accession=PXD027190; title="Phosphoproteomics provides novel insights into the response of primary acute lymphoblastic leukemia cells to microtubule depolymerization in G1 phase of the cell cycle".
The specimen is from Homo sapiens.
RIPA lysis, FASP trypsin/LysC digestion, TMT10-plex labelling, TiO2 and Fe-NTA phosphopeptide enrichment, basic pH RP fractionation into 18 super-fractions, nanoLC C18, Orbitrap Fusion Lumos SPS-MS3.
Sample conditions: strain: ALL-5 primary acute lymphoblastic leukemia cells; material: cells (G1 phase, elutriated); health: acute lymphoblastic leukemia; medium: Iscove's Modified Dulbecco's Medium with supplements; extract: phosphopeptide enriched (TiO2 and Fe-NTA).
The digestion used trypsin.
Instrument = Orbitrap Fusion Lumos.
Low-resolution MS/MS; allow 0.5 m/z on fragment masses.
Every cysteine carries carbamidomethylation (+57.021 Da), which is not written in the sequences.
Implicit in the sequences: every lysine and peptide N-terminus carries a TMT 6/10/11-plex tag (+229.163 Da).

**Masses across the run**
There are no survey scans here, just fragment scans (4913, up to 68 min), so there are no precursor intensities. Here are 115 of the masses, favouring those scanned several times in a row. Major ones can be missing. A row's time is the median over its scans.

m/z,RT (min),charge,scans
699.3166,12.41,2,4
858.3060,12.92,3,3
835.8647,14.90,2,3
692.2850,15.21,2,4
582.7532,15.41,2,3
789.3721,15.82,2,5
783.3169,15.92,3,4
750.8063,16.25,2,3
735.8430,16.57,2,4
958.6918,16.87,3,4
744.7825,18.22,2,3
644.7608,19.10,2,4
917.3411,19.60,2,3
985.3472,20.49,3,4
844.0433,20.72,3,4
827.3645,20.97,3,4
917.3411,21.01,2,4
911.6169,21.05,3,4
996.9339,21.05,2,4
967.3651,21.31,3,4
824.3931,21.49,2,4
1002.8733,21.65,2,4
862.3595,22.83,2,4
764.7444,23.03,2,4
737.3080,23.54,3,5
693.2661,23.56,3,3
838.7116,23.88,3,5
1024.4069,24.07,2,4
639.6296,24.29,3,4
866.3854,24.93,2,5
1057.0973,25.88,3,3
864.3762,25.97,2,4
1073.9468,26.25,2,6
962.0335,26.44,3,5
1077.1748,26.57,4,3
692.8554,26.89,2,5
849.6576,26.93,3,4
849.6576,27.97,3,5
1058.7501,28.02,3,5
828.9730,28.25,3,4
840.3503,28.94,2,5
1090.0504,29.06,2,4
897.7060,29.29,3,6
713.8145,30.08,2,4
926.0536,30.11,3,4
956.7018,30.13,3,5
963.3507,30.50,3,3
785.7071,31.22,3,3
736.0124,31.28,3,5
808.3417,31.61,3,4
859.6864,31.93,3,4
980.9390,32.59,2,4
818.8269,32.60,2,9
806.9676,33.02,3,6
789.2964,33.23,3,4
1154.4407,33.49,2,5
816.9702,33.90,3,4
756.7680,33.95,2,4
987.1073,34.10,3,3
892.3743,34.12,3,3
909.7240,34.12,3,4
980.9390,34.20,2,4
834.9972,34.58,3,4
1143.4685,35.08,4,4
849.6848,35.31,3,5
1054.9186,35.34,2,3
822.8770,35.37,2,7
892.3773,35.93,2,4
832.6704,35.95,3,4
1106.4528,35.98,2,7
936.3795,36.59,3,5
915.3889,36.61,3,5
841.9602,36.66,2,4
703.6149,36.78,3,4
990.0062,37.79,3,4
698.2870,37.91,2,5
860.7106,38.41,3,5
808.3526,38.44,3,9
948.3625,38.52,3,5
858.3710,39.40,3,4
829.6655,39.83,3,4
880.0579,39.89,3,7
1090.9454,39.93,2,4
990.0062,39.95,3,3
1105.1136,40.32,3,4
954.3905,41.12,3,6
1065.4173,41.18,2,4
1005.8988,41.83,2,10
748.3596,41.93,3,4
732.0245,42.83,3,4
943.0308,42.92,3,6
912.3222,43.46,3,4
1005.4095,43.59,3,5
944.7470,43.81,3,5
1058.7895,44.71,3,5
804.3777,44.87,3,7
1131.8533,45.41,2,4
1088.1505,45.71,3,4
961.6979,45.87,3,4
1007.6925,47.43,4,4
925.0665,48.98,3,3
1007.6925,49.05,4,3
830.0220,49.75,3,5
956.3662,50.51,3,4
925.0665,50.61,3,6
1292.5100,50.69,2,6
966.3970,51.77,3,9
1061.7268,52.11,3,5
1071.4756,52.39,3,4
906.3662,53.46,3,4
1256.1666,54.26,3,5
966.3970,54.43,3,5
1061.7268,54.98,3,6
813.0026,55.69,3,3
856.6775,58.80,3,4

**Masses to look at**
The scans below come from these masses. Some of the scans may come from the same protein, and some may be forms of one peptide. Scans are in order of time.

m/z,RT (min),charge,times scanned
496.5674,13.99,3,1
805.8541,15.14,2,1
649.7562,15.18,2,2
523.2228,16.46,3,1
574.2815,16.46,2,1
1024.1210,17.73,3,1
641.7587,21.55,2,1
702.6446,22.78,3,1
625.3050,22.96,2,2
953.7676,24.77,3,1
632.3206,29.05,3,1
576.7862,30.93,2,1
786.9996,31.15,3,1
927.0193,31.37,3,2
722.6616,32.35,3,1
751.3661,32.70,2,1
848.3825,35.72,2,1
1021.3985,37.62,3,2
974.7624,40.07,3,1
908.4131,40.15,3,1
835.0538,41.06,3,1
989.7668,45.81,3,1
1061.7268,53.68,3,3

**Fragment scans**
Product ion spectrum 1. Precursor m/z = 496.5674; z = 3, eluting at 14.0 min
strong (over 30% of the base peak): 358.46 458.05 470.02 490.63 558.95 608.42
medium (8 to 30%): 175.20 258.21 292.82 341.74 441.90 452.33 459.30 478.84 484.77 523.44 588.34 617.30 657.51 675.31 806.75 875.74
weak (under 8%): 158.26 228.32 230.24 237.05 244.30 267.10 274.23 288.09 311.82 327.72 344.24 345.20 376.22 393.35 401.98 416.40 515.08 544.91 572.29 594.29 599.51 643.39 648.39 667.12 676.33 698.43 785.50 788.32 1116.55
Rank 1: ERS(+79.97)MSENAVR (0.98)
Peak labels: {"158.26": "y1-NH3", "175.20": "y1", "258.21": "b2²⁺", "274.23": "y2", "292.82": "b3-H3PO4²⁺", "341.74": "b3²⁺", "345.20": "y3", "358.46": "b4-H3PO4²⁺", "401.98": "b5-H3PO4²⁺", "441.90": "b5-H2O²⁺", "490.63": "precursor-H2O³⁺", "523.44": "b7-H3PO4²⁺", "558.95": "b8-H3PO4²⁺", "572.29": "b7²⁺", "588.34": "y5", "648.39": "b9-H2O²⁺", "657.51": "b9²⁺", "675.31": "y6", "676.33": "y6+i", "1116.55": "b8-H3PO4"}

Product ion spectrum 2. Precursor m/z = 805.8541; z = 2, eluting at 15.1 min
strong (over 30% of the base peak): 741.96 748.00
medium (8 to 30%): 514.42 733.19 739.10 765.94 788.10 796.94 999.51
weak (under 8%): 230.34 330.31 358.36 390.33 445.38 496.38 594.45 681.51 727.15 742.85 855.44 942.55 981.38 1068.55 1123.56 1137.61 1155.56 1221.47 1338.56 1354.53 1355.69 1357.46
Rank 1: QSS(+79.97)GSSSSGFGASR (0.90)
Peak labels: {"330.31": "a1", "358.36": "b1", "390.33": "y4", "445.38": "b2", "514.42": "b3-H3PO4", "796.94": "precursor-H2O²⁺", "855.44": "y9", "942.55": "y10", "999.51": "y11", "1068.55": "y12-H3PO4", "1123.56": "b10-H3PO4", "1155.56": "y13-H3PO4"}

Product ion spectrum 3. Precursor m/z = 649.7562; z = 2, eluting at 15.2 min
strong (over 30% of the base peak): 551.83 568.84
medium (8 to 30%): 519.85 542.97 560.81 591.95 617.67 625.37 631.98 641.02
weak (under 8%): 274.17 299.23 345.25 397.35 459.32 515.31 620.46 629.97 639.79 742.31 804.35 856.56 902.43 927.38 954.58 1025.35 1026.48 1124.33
Rank 1: S(+79.97)M(+15.99)S(+79.97)ENAVR (0.90)
Peak labels: {"274.17": "y2", "345.25": "y3", "459.32": "y4", "641.02": "precursor-H2O²⁺", "742.31": "b4-H3PO4", "804.35": "y7-H3PO4", "927.38": "b6-H3PO4", "1025.35": "b6", "1026.48": "b7-H3PO4", "1124.33": "b7"}

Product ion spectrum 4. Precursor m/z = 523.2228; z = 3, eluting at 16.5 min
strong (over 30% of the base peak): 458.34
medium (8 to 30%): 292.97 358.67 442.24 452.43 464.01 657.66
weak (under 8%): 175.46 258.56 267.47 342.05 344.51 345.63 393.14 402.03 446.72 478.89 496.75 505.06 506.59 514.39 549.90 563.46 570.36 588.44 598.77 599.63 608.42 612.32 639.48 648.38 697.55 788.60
Rank 1: ERS(+79.97)MS(+79.97)ENAVR (0.99)
Peak labels: {"292.97": "b3-H3PO4²⁺", "358.67": "b4-H3PO4²⁺", "506.59": "b6-H3PO4²⁺", "563.46": "b7-H3PO4²⁺", "588.44": "y5", "598.77": "b8-H3PO4²⁺", "612.32": "b7²⁺", "648.38": "b9-H3PO4²⁺"}

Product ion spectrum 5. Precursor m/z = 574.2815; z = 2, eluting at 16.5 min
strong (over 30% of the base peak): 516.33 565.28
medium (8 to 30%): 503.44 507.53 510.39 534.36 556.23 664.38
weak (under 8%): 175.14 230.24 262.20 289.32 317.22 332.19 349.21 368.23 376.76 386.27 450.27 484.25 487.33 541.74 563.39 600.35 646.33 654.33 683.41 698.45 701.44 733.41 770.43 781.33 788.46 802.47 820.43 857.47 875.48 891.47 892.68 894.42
Rank 1: SS(+79.97)TLTSSR (0.95)
Peak labels: {"175.14": "y1", "262.20": "y2", "317.22": "b1", "349.21": "y3", "386.27": "b2-H3PO4", "450.27": "y4", "484.25": "b2", "487.33": "b3-H3PO4", "563.39": "y5", "565.28": "precursor-H2O²⁺", "600.35": "b4-H3PO4", "664.38": "y6", "698.45": "b4", "701.44": "b5-H3PO4", "733.41": "y7-H3PO4", "781.33": "b5-H2O", "788.46": "b6-H3PO4", "875.48": "b7-H3PO4"}

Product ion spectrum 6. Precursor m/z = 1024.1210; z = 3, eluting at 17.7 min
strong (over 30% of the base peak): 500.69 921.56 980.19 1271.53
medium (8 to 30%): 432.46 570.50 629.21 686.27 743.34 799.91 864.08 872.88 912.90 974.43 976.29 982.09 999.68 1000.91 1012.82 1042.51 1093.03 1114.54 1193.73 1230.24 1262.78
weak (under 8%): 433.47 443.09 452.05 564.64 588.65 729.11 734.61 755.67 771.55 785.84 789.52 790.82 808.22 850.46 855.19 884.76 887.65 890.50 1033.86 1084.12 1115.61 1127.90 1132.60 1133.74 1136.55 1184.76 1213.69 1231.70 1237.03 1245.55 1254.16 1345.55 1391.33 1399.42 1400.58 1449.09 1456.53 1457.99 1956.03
Rank 1: RQLQEDQENNLQDNQTSNSS(+79.97)PCR (0.90) or RQLQEDQENNLQDNQTSNS(+79.97)SPCR (0.05)
Peak labels (top candidate): {"432.46": "y3", "433.47": "y3+i", "443.09": "b5²⁺", "500.69": "b6²⁺", "629.21": "b8²⁺", "686.27": "y5", "743.34": "b10²⁺", "755.67": "b4", "789.52": "y7-H3PO4", "884.76": "b5", "890.50": "y8-H3PO4", "999.68": "b6", "1093.03": "b16²⁺", "1132.60": "y10-H3PO4", "1133.74": "y10-H3PO4+i", "1230.24": "y21-H3PO4²⁺ or y10", "1271.53": "b20-H3PO4²⁺", "1345.55": "y11"}

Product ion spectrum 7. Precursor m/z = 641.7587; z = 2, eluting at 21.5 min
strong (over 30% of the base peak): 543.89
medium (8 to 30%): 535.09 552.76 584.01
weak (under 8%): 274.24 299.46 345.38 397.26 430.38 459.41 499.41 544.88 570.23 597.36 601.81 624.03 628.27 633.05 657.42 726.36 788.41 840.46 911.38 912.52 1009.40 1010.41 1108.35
Compared with scan 3, the neutral mass is about 16.00 Da lighter. Shared peaks include scan 3's y2, y3 and y4. Shifted by that mass: scan 3's b6 to 1009.40.
Rank 1: S(+79.97)MS(+79.97)ENAVR (0.90)
Peak labels: {"274.24": "y2", "345.38": "y3", "397.26": "b1", "430.38": "b2-H3PO4", "459.41": "y4", "597.36": "b3-H3PO4", "633.05": "precursor-H2O²⁺", "657.42": "y6-H3PO4", "726.36": "b4-H3PO4", "788.41": "y7-H3PO4", "840.46": "b5-H3PO4", "911.38": "b6-H3PO4", "912.52": "b6-H3PO4+i", "1009.40": "b6", "1010.41": "b7-H3PO4"}

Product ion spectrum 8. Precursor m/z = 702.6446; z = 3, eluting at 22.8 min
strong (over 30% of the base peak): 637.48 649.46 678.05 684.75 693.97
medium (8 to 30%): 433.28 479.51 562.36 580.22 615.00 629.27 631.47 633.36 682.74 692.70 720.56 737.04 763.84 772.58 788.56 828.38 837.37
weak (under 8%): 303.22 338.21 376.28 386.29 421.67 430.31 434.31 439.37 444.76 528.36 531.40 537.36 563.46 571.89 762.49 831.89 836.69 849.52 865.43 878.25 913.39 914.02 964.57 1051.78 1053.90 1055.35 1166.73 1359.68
Rank 1: RYS(+79.97)GS(+79.97)DSDSISEGK (0.95)
Peak labels: {"376.28": "y1", "386.29": "b1", "433.28": "y2", "434.31": "y2+i", "479.51": "b6-H3PO4²⁺", "528.36": "b6²⁺", "531.40": "b2-H2O", "562.36": "y3", "563.46": "y3+i", "571.89": "b7²⁺", "580.22": "b8-H3PO4²⁺", "629.27": "b8²⁺", "631.47": "y4-H2O", "649.46": "y4", "720.56": "b10-H2O²⁺", "762.49": "y5", "763.84": "b11-H2O²⁺", "772.58": "b11²⁺", "788.56": "b12-H3PO4²⁺", "828.38": "b12-H2O²⁺", "837.37": "b12²⁺", "849.52": "y6", "964.57": "y7", "1055.35": "b6", "1359.68": "b10-H3PO4"}

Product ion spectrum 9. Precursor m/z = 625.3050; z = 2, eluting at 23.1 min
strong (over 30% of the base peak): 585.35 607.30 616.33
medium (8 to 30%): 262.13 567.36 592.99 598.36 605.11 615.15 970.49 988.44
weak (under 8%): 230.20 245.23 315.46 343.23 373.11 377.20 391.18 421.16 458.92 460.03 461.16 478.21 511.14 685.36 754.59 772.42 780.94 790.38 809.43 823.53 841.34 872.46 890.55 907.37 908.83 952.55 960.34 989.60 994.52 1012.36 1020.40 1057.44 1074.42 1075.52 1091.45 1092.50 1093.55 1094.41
Rank 1: LY(+79.97)VSSESR (0.80) or LYVS(+79.97)SESR (0.15)
Peak labels (top candidate): {"245.23": "y2-NH3", "262.13": "y2", "343.23": "b1", "391.18": "y3", "461.16": "y4-NH3", "478.21": "y4", "616.33": "precursor-H2O²⁺", "685.36": "b3", "772.42": "b4", "841.34": "b5-H2O", "907.37": "y7", "970.49": "b6-H2O", "988.44": "b6", "989.60": "b6+i", "1057.44": "b7-H2O"}

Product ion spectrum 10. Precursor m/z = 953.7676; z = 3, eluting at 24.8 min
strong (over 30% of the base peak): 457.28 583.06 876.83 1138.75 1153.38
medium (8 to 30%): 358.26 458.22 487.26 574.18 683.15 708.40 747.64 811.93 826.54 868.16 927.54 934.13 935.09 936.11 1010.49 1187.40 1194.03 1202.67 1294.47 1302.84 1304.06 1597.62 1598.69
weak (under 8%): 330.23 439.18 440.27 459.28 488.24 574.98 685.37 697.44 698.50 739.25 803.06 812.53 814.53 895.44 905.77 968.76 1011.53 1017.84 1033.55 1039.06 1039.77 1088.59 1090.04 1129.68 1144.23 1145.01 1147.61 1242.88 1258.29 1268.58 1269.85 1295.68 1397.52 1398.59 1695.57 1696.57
Rank 1: QEPIES(+79.97)DEEEAEPPREVEPGQR (0.99)
Peak labels: {"330.23": "a1", "358.26": "b1", "439.18": "y4-H2O", "440.27": "y4-NH3", "457.28": "y4", "458.22": "y4+i", "487.26": "b2", "488.24": "b2+i", "583.06": "y10²⁺", "683.15": "y12²⁺", "685.37": "y6", "697.44": "b4", "698.50": "b4+i", "747.64": "y13²⁺", "803.06": "y14-H2O²⁺", "811.93": "y14²⁺", "814.53": "y7", "826.54": "b5", "876.83": "y15²⁺", "895.44": "b6-H3PO4", "934.13": "y16²⁺", "968.76": "y17-H3PO4²⁺", "1010.49": "b7-H3PO4", "1011.53": "b7-H3PO4+i", "1039.06": "b16-H3PO4²⁺", "1088.59": "b17-H3PO4²⁺", "1138.75": "y19²⁺", "1147.61": "y10-NH3", "1153.38": "b18-H3PO4²⁺", "1187.40": "y20²⁺", "1268.58": "b9-H3PO4", "1294.47": "b21-H3PO4²⁺", "1397.52": "b10-H3PO4", "1398.59": "b10-H3PO4+i", "1597.62": "b12-H3PO4", "1598.69": "b12-H3PO4+i", "1695.57": "b12", "1696.57": "b12+i"}

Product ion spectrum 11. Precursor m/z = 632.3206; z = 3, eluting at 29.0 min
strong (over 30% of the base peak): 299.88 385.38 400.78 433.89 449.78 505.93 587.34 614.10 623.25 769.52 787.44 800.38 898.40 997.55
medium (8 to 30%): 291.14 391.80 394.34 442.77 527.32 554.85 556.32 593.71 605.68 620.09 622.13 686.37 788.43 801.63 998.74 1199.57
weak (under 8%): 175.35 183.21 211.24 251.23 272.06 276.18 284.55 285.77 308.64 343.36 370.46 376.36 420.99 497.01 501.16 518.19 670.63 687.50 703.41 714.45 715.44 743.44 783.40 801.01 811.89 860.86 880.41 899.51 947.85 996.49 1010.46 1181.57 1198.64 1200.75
Rank 1: IEDVTPIPSDS(+79.97)TRR (0.75) or IEDVTPIPSDST(+79.97)RR (0.20)
Peak labels (top candidate): {"251.23": "y4-H3PO4²⁺", "308.64": "y5-H3PO4²⁺", "343.36": "b1", "394.34": "b5²⁺", "400.78": "y7-H3PO4²⁺", "442.77": "b6²⁺ or y12-H3PO4³⁺", "449.78": "y7²⁺", "501.16": "y4-H3PO4", "505.93": "y9-H3PO4²⁺ or y8²⁺", "554.85": "y9²⁺", "556.32": "y10-H3PO4²⁺", "587.34": "b3", "605.68": "y10²⁺ or y11-H3PO4²⁺", "686.37": "b4", "687.50": "b4+i", "769.52": "b5-H2O", "787.44": "b5", "788.43": "b5+i", "800.38": "y7-H3PO4", "811.89": "b13-H3PO4²⁺", "880.41": "y7-H2O", "898.40": "y7", "899.51": "y7+i", "997.55": "b7", "998.74": "b7+i", "1010.46": "y9-H3PO4", "1181.57": "b9"}

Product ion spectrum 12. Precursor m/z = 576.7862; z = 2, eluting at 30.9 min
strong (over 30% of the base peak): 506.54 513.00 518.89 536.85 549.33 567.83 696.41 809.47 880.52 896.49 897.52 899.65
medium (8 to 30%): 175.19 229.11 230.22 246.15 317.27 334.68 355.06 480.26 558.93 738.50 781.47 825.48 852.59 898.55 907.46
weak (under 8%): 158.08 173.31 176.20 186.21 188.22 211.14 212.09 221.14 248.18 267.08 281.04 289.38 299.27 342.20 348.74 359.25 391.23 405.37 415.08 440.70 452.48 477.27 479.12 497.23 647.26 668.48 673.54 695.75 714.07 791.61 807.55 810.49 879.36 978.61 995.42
Rank 1: SYS(+79.97)FIAR (0.99)
Peak labels: {"158.08": "y1-NH3", "175.19": "y1", "229.11": "y2-NH3", "246.15": "y2", "289.38": "a1", "317.27": "b1", "342.20": "y3-NH3", "359.25": "y3", "480.26": "b2", "506.54": "y4", "549.33": "b3-H3PO4", "567.83": "precursor-H2O²⁺", "647.26": "b3", "696.41": "b4-H3PO4", "738.50": "y6-H3PO4", "809.47": "b5-H3PO4", "810.49": "b5-H3PO4+i", "880.52": "b6-H3PO4", "907.46": "b5", "978.61": "b6"}

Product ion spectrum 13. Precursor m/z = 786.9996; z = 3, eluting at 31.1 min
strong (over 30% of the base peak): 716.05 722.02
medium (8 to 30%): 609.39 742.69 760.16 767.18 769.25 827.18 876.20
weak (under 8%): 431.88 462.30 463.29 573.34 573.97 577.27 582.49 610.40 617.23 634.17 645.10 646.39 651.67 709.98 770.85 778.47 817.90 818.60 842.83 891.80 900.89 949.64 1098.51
Rank 1: YSEPRPWSS(+79.97)TDS(+79.97)DSSLR (0.40) or YSEPRPWS(+79.97)STDS(+79.97)DSSLR (0.25) or YSEPRPWSST(+79.97)DS(+79.97)DSSLR (0.10) or YSEPRPWS(+79.97)S(+79.97)TDSDSSLR (0.10)
Peak labels (top candidate): {"573.34": "b7²⁺", "577.27": "y5", "609.39": "b3", "610.40": "b3+i", "646.39": "y6-H3PO4", "742.69": "b10-NH3²⁺", "778.47": "y13-H3PO4²⁺", "827.18": "y13²⁺ or y14-H3PO4²⁺", "842.83": "b12-H3PO4²⁺", "876.20": "y14²⁺", "949.64": "b13²⁺"}

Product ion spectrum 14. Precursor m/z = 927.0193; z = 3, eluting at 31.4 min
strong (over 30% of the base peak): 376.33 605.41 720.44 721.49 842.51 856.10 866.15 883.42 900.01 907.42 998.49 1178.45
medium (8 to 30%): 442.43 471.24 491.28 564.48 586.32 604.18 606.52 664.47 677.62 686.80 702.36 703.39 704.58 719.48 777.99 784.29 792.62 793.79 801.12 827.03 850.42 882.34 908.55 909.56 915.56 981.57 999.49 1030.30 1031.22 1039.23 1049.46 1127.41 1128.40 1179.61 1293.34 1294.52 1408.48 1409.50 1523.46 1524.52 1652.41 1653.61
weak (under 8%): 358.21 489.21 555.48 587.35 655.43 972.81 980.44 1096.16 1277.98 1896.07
Rank 1: QIDS(+79.97)S(+79.97)EEDDDEEDYDNDK (0.99)
Peak labels: {"358.21": "b1", "376.33": "y1", "442.43": "y5²⁺", "471.24": "b2", "491.28": "y2", "564.48": "y7²⁺", "586.32": "b3", "605.41": "y3", "606.52": "y3+i", "655.43": "b4-H3PO4", "702.36": "y4-H2O", "703.39": "y4-NH3", "704.58": "y4-NH3+i", "720.44": "y4", "721.49": "y4+i", "777.99": "b11-H3PO4²⁺", "827.03": "b11²⁺", "842.51": "b12-H3PO4²⁺", "866.15": "y12²⁺", "882.34": "b12-H2O²⁺", "883.42": "y5", "900.01": "b13-H3PO4²⁺", "980.44": "y6-H2O", "981.57": "b14-H3PO4²⁺", "998.49": "y6", "999.49": "y6+i", "1030.30": "b14²⁺", "1039.23": "b15-H3PO4²⁺", "1049.46": "b6", "1096.16": "b16-H3PO4²⁺", "1127.41": "y7", "1128.40": "y7+i", "1178.45": "b7", "1179.61": "b7+i", "1293.34": "b8", "1294.52": "b8+i", "1408.48": "b9", "1409.50": "b9+i", "1523.46": "b10", "1524.52": "b10+i"}

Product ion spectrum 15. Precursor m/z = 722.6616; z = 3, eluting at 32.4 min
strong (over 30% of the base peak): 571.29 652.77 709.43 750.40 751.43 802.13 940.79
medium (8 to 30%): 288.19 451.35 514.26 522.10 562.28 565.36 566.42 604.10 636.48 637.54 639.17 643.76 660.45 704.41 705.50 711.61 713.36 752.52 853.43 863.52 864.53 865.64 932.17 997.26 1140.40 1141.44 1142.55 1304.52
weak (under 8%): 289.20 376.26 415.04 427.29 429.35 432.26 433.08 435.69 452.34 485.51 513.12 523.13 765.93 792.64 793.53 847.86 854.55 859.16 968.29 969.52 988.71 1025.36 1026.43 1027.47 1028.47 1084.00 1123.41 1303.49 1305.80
Rank 1: AQS(+79.97)QEDGDYINANYIR (0.99)
Peak labels: {"288.19": "y2", "429.35": "b2", "432.26": "y7²⁺", "451.35": "y3", "514.26": "y8²⁺", "522.10": "b8-H3PO4²⁺", "565.36": "y4", "636.48": "y5", "750.40": "y6", "765.93": "b11²⁺", "853.43": "b5", "854.55": "b5+i", "863.52": "y7", "968.29": "b6", "1025.36": "b7", "1123.41": "b8-NH3", "1140.40": "b8", "1303.49": "b9"}

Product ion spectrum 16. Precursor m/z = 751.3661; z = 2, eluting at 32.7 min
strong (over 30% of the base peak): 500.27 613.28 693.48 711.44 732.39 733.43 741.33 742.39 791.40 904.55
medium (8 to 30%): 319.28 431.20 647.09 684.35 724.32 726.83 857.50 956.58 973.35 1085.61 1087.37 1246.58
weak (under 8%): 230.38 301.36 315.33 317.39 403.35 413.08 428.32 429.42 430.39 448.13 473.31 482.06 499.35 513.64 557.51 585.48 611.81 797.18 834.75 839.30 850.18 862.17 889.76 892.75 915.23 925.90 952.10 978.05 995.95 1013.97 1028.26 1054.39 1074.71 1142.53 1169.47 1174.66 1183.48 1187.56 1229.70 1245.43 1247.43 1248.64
Rank 1: SNS(+79.97)LPFVEGSR (0.95) or S(+79.97)NSLPFVEGSR (0.05)
Peak labels (top candidate): {"317.39": "b1", "319.28": "y3", "403.35": "a2", "431.20": "b2", "448.13": "y4", "500.27": "b3-H3PO4", "613.28": "b4-H3PO4", "693.48": "b4-H2O", "711.44": "b4", "742.39": "precursor-H2O²⁺", "791.40": "y7", "857.50": "b6-H3PO4", "904.55": "y8", "956.58": "b7-H3PO4", "973.35": "y9-H3PO4", "1085.61": "b8-H3PO4", "1087.37": "y10-H3PO4", "1142.53": "b9-H3PO4", "1183.48": "b8", "1229.70": "b10-H3PO4"}

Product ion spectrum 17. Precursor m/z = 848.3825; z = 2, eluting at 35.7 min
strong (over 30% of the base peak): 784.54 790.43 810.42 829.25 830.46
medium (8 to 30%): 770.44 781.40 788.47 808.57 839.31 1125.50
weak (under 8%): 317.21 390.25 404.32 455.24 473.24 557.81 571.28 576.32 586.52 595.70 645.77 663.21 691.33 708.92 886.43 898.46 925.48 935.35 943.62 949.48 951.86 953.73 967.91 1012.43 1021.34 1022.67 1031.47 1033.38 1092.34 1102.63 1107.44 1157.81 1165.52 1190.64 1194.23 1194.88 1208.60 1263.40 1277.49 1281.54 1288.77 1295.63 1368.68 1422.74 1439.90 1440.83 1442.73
Rank 1: SSS(+79.97)LSDFSWSQR (0.95)
Peak labels: {"317.21": "b1", "390.25": "y3", "404.32": "b2", "473.24": "b3-H3PO4", "576.32": "y4", "586.52": "b4-H3PO4", "663.21": "y5", "788.47": "b6-H3PO4", "810.42": "y6", "839.31": "precursor-H2O²⁺", "886.43": "b6", "925.48": "y7", "935.35": "b7-H3PO4", "1012.43": "y8", "1022.67": "b8-H3PO4", "1125.50": "y9", "1208.60": "b9-H3PO4", "1281.54": "y11-H3PO4", "1295.63": "b10-H3PO4"}

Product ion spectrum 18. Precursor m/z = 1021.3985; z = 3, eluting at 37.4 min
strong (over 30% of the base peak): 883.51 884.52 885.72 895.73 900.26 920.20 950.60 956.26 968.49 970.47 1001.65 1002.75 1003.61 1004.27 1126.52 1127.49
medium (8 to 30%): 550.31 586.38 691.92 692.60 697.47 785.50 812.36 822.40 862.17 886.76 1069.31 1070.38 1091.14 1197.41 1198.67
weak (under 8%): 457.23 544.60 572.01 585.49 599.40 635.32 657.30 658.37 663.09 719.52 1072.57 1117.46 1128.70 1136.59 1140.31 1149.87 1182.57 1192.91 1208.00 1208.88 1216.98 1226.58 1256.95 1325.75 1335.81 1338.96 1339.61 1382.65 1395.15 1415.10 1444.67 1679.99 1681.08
Rank 1: VQEAQDS(+79.97)DSDS(+79.97)EGGAAGGEADM(+15.99)DFLR (0.55) or VQEAQDSDS(+79.97)DS(+79.97)EGGAAGGEADM(+15.99)DFLR (0.30) or VQEAQDS(+79.97)DS(+79.97)DSEGGAAGGEADM(+15.99)DFLR (0.15)
Peak labels (top candidate): {"457.23": "b2", "550.31": "y4", "586.38": "b3", "599.40": "y11²⁺", "657.30": "b4", "691.92": "y14²⁺", "697.47": "y5", "785.50": "b5", "812.36": "y6", "883.51": "y7", "884.52": "b15-H3PO4²⁺", "900.26": "b6", "920.20": "b16-H3PO4²⁺", "1069.31": "y9", "1070.38": "y9+i", "1126.52": "y10", "1127.49": "y10+i", "1182.57": "b8", "1197.41": "y11", "1208.00": "b22-H3PO4²⁺", "1256.95": "b22²⁺", "1325.75": "y13", "1338.96": "b24-H3PO4²⁺", "1382.65": "y14", "1444.67": "b25²⁺"}

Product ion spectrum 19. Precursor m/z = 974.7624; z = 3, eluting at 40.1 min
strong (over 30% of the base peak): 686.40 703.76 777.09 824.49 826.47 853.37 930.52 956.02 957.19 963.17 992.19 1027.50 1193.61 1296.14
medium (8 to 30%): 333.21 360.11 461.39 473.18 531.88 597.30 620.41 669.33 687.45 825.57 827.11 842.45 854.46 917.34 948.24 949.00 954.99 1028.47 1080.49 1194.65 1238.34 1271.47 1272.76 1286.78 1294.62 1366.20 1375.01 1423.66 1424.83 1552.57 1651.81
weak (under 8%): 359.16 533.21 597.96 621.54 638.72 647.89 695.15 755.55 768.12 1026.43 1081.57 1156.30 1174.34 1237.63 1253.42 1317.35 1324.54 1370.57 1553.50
Rank 1: ESSSPESFITEEVDESSS(+79.97)PQQGTR (0.90) or ESSSPESFITEEVDESS(+79.97)SPQQGTR (0.05)
Peak labels (top candidate): {"333.21": "y3", "359.16": "b1", "461.39": "y4", "533.21": "b3", "597.30": "b9²⁺", "620.41": "b4", "621.54": "b4+i", "647.89": "b10²⁺", "669.33": "y6-NH3", "686.40": "y6", "687.45": "y6+i", "755.55": "y7-H3PO4", "768.12": "b12-H2O²⁺", "777.09": "b12²⁺", "826.47": "b13²⁺", "842.45": "y8-H3PO4", "853.37": "y7", "854.46": "y7+i", "992.19": "b16²⁺", "1026.43": "b17-H2O²⁺", "1027.50": "y9", "1028.47": "y9+i", "1080.49": "b8", "1081.57": "b8+i", "1193.61": "b9", "1194.65": "b9+i", "1253.42": "y11-H2O", "1271.47": "y11", "1286.78": "b21-H2O²⁺", "1294.62": "b10", "1324.54": "b22²⁺", "1370.57": "y12", "1375.01": "b23²⁺", "1423.66": "b11", "1424.83": "b11+i", "1651.81": "b13"}

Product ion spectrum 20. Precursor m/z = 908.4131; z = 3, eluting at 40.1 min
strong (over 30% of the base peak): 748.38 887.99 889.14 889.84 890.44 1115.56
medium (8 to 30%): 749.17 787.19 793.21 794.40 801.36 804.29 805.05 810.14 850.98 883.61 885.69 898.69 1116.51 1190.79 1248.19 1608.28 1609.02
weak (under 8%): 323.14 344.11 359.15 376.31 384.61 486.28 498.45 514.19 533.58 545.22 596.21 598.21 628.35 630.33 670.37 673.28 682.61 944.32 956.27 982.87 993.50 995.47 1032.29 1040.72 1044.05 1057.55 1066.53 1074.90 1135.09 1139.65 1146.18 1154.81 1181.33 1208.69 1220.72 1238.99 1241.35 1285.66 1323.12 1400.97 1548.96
Rank 1: QAS(+79.97)AAQEAQEDGLPDTSSAAAADPL (0.90)
Peak labels: {"344.11": "y3", "486.28": "y5", "596.21": "b3", "628.35": "y7", "748.38": "b12²⁺", "804.29": "b14-H3PO4²⁺", "805.05": "b13²⁺", "956.27": "b17-H3PO4²⁺", "995.47": "b7", "1066.53": "b8", "1115.56": "y12", "1116.51": "y12+i", "1146.18": "b21-H2O²⁺", "1190.79": "b22²⁺", "1248.19": "b23²⁺", "1285.66": "y14"}

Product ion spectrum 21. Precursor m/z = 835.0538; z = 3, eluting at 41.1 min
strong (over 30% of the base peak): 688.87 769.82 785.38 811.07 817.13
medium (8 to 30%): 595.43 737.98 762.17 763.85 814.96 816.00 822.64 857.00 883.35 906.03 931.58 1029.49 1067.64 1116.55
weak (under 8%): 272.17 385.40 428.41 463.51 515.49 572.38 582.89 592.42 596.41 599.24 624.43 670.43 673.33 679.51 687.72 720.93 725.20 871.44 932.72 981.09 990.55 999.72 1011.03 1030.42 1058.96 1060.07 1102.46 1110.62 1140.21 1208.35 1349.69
Rank 1: GQGES(+79.97)DPLDHEPAVS(+79.97)PLLPR (0.99)
Peak labels: {"272.17": "y2", "595.43": "y5", "596.41": "y5+i", "599.24": "y11-H3PO4²⁺", "624.43": "b10-H3PO4²⁺", "670.43": "b5-H3PO4", "673.33": "b10²⁺", "688.87": "b11-H3PO4²⁺", "737.98": "b11²⁺", "785.38": "b6-H3PO4", "811.07": "y14²⁺", "822.64": "b14-H3PO4²⁺", "871.44": "b14²⁺", "883.35": "b6", "906.03": "b15-H3PO4²⁺", "931.58": "y9-H3PO4", "932.72": "y9-H3PO4+i", "1011.03": "b17-H3PO4²⁺", "1029.49": "y9", "1030.42": "y9+i", "1067.64": "b18-H3PO4²⁺", "1110.62": "b9-H3PO4", "1116.55": "b18²⁺", "1208.35": "b9"}

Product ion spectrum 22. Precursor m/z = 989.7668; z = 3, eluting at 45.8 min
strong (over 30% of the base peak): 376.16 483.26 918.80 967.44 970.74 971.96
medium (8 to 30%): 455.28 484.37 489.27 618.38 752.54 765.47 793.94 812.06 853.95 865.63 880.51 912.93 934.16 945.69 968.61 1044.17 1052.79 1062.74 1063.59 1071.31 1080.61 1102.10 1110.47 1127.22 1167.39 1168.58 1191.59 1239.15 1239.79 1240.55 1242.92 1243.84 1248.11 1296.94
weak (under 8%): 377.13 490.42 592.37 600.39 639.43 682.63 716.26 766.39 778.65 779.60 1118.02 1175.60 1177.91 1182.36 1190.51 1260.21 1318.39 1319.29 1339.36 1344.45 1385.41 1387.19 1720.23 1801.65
Rank 1: GPVPGDLS(+79.97)QTS(+79.97)EDQSLSDFEISNR (0.35) or GPVPGDLS(+79.97)QTSEDQS(+79.97)LSDFEISNR (0.35) or GPVPGDLS(+79.97)QT(+79.97)SEDQSLSDFEISNR (0.10) or GPVPGDLSQTS(+79.97)EDQS(+79.97)LSDFEISNR (0.10) or none of these (0.10)
Peak labels (top candidate): {"376.16": "y3", "377.13": "y3+i", "455.28": "a3", "483.26": "b3", "484.37": "b3+i", "489.27": "y4", "490.42": "y4+i", "600.39": "y5-H2O", "618.38": "y5", "752.54": "b6", "765.47": "y6", "766.39": "y6+i", "853.95": "y14²⁺", "865.63": "b7", "880.51": "y7", "967.44": "y8", "1062.74": "b9-H3PO4 or y9-H2O", "1080.61": "y9", "1102.10": "b18²⁺", "1167.39": "y10", "1168.58": "y10+i", "1175.60": "b19²⁺", "1242.92": "y21²⁺", "1296.94": "b21²⁺"}

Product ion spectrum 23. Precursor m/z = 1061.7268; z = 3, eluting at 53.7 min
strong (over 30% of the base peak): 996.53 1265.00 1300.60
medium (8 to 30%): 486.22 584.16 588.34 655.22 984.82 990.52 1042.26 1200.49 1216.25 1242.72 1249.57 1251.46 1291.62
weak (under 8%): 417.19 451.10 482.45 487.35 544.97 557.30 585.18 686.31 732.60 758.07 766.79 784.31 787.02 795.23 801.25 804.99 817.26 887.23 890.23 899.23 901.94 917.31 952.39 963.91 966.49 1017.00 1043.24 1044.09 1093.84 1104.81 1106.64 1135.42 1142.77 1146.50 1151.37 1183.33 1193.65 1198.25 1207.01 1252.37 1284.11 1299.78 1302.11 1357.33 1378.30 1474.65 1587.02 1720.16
Rank 1: unknown

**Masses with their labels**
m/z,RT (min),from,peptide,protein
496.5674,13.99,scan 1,ERS(+79.97)MSENAVR,MFF (or a close relative)
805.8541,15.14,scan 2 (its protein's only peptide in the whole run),QSS(+79.97)GSSSSGFGASR,DDX3Y (rests on one peptide)
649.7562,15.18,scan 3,S(+79.97)M(+15.99)S(+79.97)ENAVR,MFF (or a close relative)
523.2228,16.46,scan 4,ERS(+79.97)MS(+79.97)ENAVR,MFF (or a close relative)
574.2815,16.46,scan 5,SS(+79.97)TLTSSR,ABL1
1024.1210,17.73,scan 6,RQLQEDQENNLQDNQTSNSS(+79.97)PCR (site uncertain),PHF3
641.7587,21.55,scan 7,S(+79.97)MS(+79.97)ENAVR,MFF (or a close relative)
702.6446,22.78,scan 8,RYS(+79.97)GS(+79.97)DSDSISEGK,CHD1
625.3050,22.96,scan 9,LY(+79.97)VSSESR (site uncertain),ABL1
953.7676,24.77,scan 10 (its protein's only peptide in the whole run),QEPIES(+79.97)DEEEAEPPREVEPGQR,HDAC4 (rests on one peptide)
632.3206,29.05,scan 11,IEDVTPIPSDS(+79.97)TRR (site uncertain),RPS14
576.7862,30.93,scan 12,SYS(+79.97)FIAR,CHERP
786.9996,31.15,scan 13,YSEPRPWSS(+79.97)TDS(+79.97)DSSLR (site uncertain),R3HDM1
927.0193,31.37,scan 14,QIDS(+79.97)S(+79.97)EEDDDEEDYDNDK,CHD1
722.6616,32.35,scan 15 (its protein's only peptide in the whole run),AQS(+79.97)QEDGDYINANYIR,PTPN7 (rests on one peptide)
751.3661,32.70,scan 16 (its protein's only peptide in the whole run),SNS(+79.97)LPFVEGSR (site uncertain),ZNF831 (rests on one peptide)
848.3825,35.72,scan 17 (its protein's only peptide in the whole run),SSS(+79.97)LSDFSWSQR,CYTIP (rests on one peptide)
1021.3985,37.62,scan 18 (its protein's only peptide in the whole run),VQEAQDS(+79.97)DSDS(+79.97)EGGAAGGEADM(+15.99)DFLR (site uncertain),SIRT2 (rests on one peptide)
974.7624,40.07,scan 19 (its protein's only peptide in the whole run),ESSSPESFITEEVDESSS(+79.97)PQQGTR (site uncertain),MGRN1 (rests on one peptide)
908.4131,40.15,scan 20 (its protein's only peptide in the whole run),QAS(+79.97)AAQEAQEDGLPDTSSAAAADPL,EHMT1 (rests on one peptide)
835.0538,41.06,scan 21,GQGES(+79.97)DPLDHEPAVS(+79.97)PLLPR,ABL1
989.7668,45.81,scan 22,GPVPGDLS(+79.97)QTS(+79.97)EDQSLSDFEISNR (site uncertain),SNX29
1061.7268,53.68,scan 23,not assigned,-

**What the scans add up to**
- Scans 1, 3, 4 and 7: 2 peptides of Isoform 2 of Mitochondrial fission factor (MFF, Q9GZY8-2). These scans cover residues 127-136 of its 291 residues. Each could also come from a close relative.
- Scans 5, 9 and 21: 3 peptides of Tyrosine-protein kinase ABL1 (ABL1, P00519). These scans cover residues 184-191, 555-574 and 690-697 of its 1130 residues.
- Scans 8 and 14: 2 peptides of Chromodomain-helicase-DNA-binding protein 1 (CHD1, O14646). These scans cover residues 212-229 and 1094-1107 of its 1710 residues.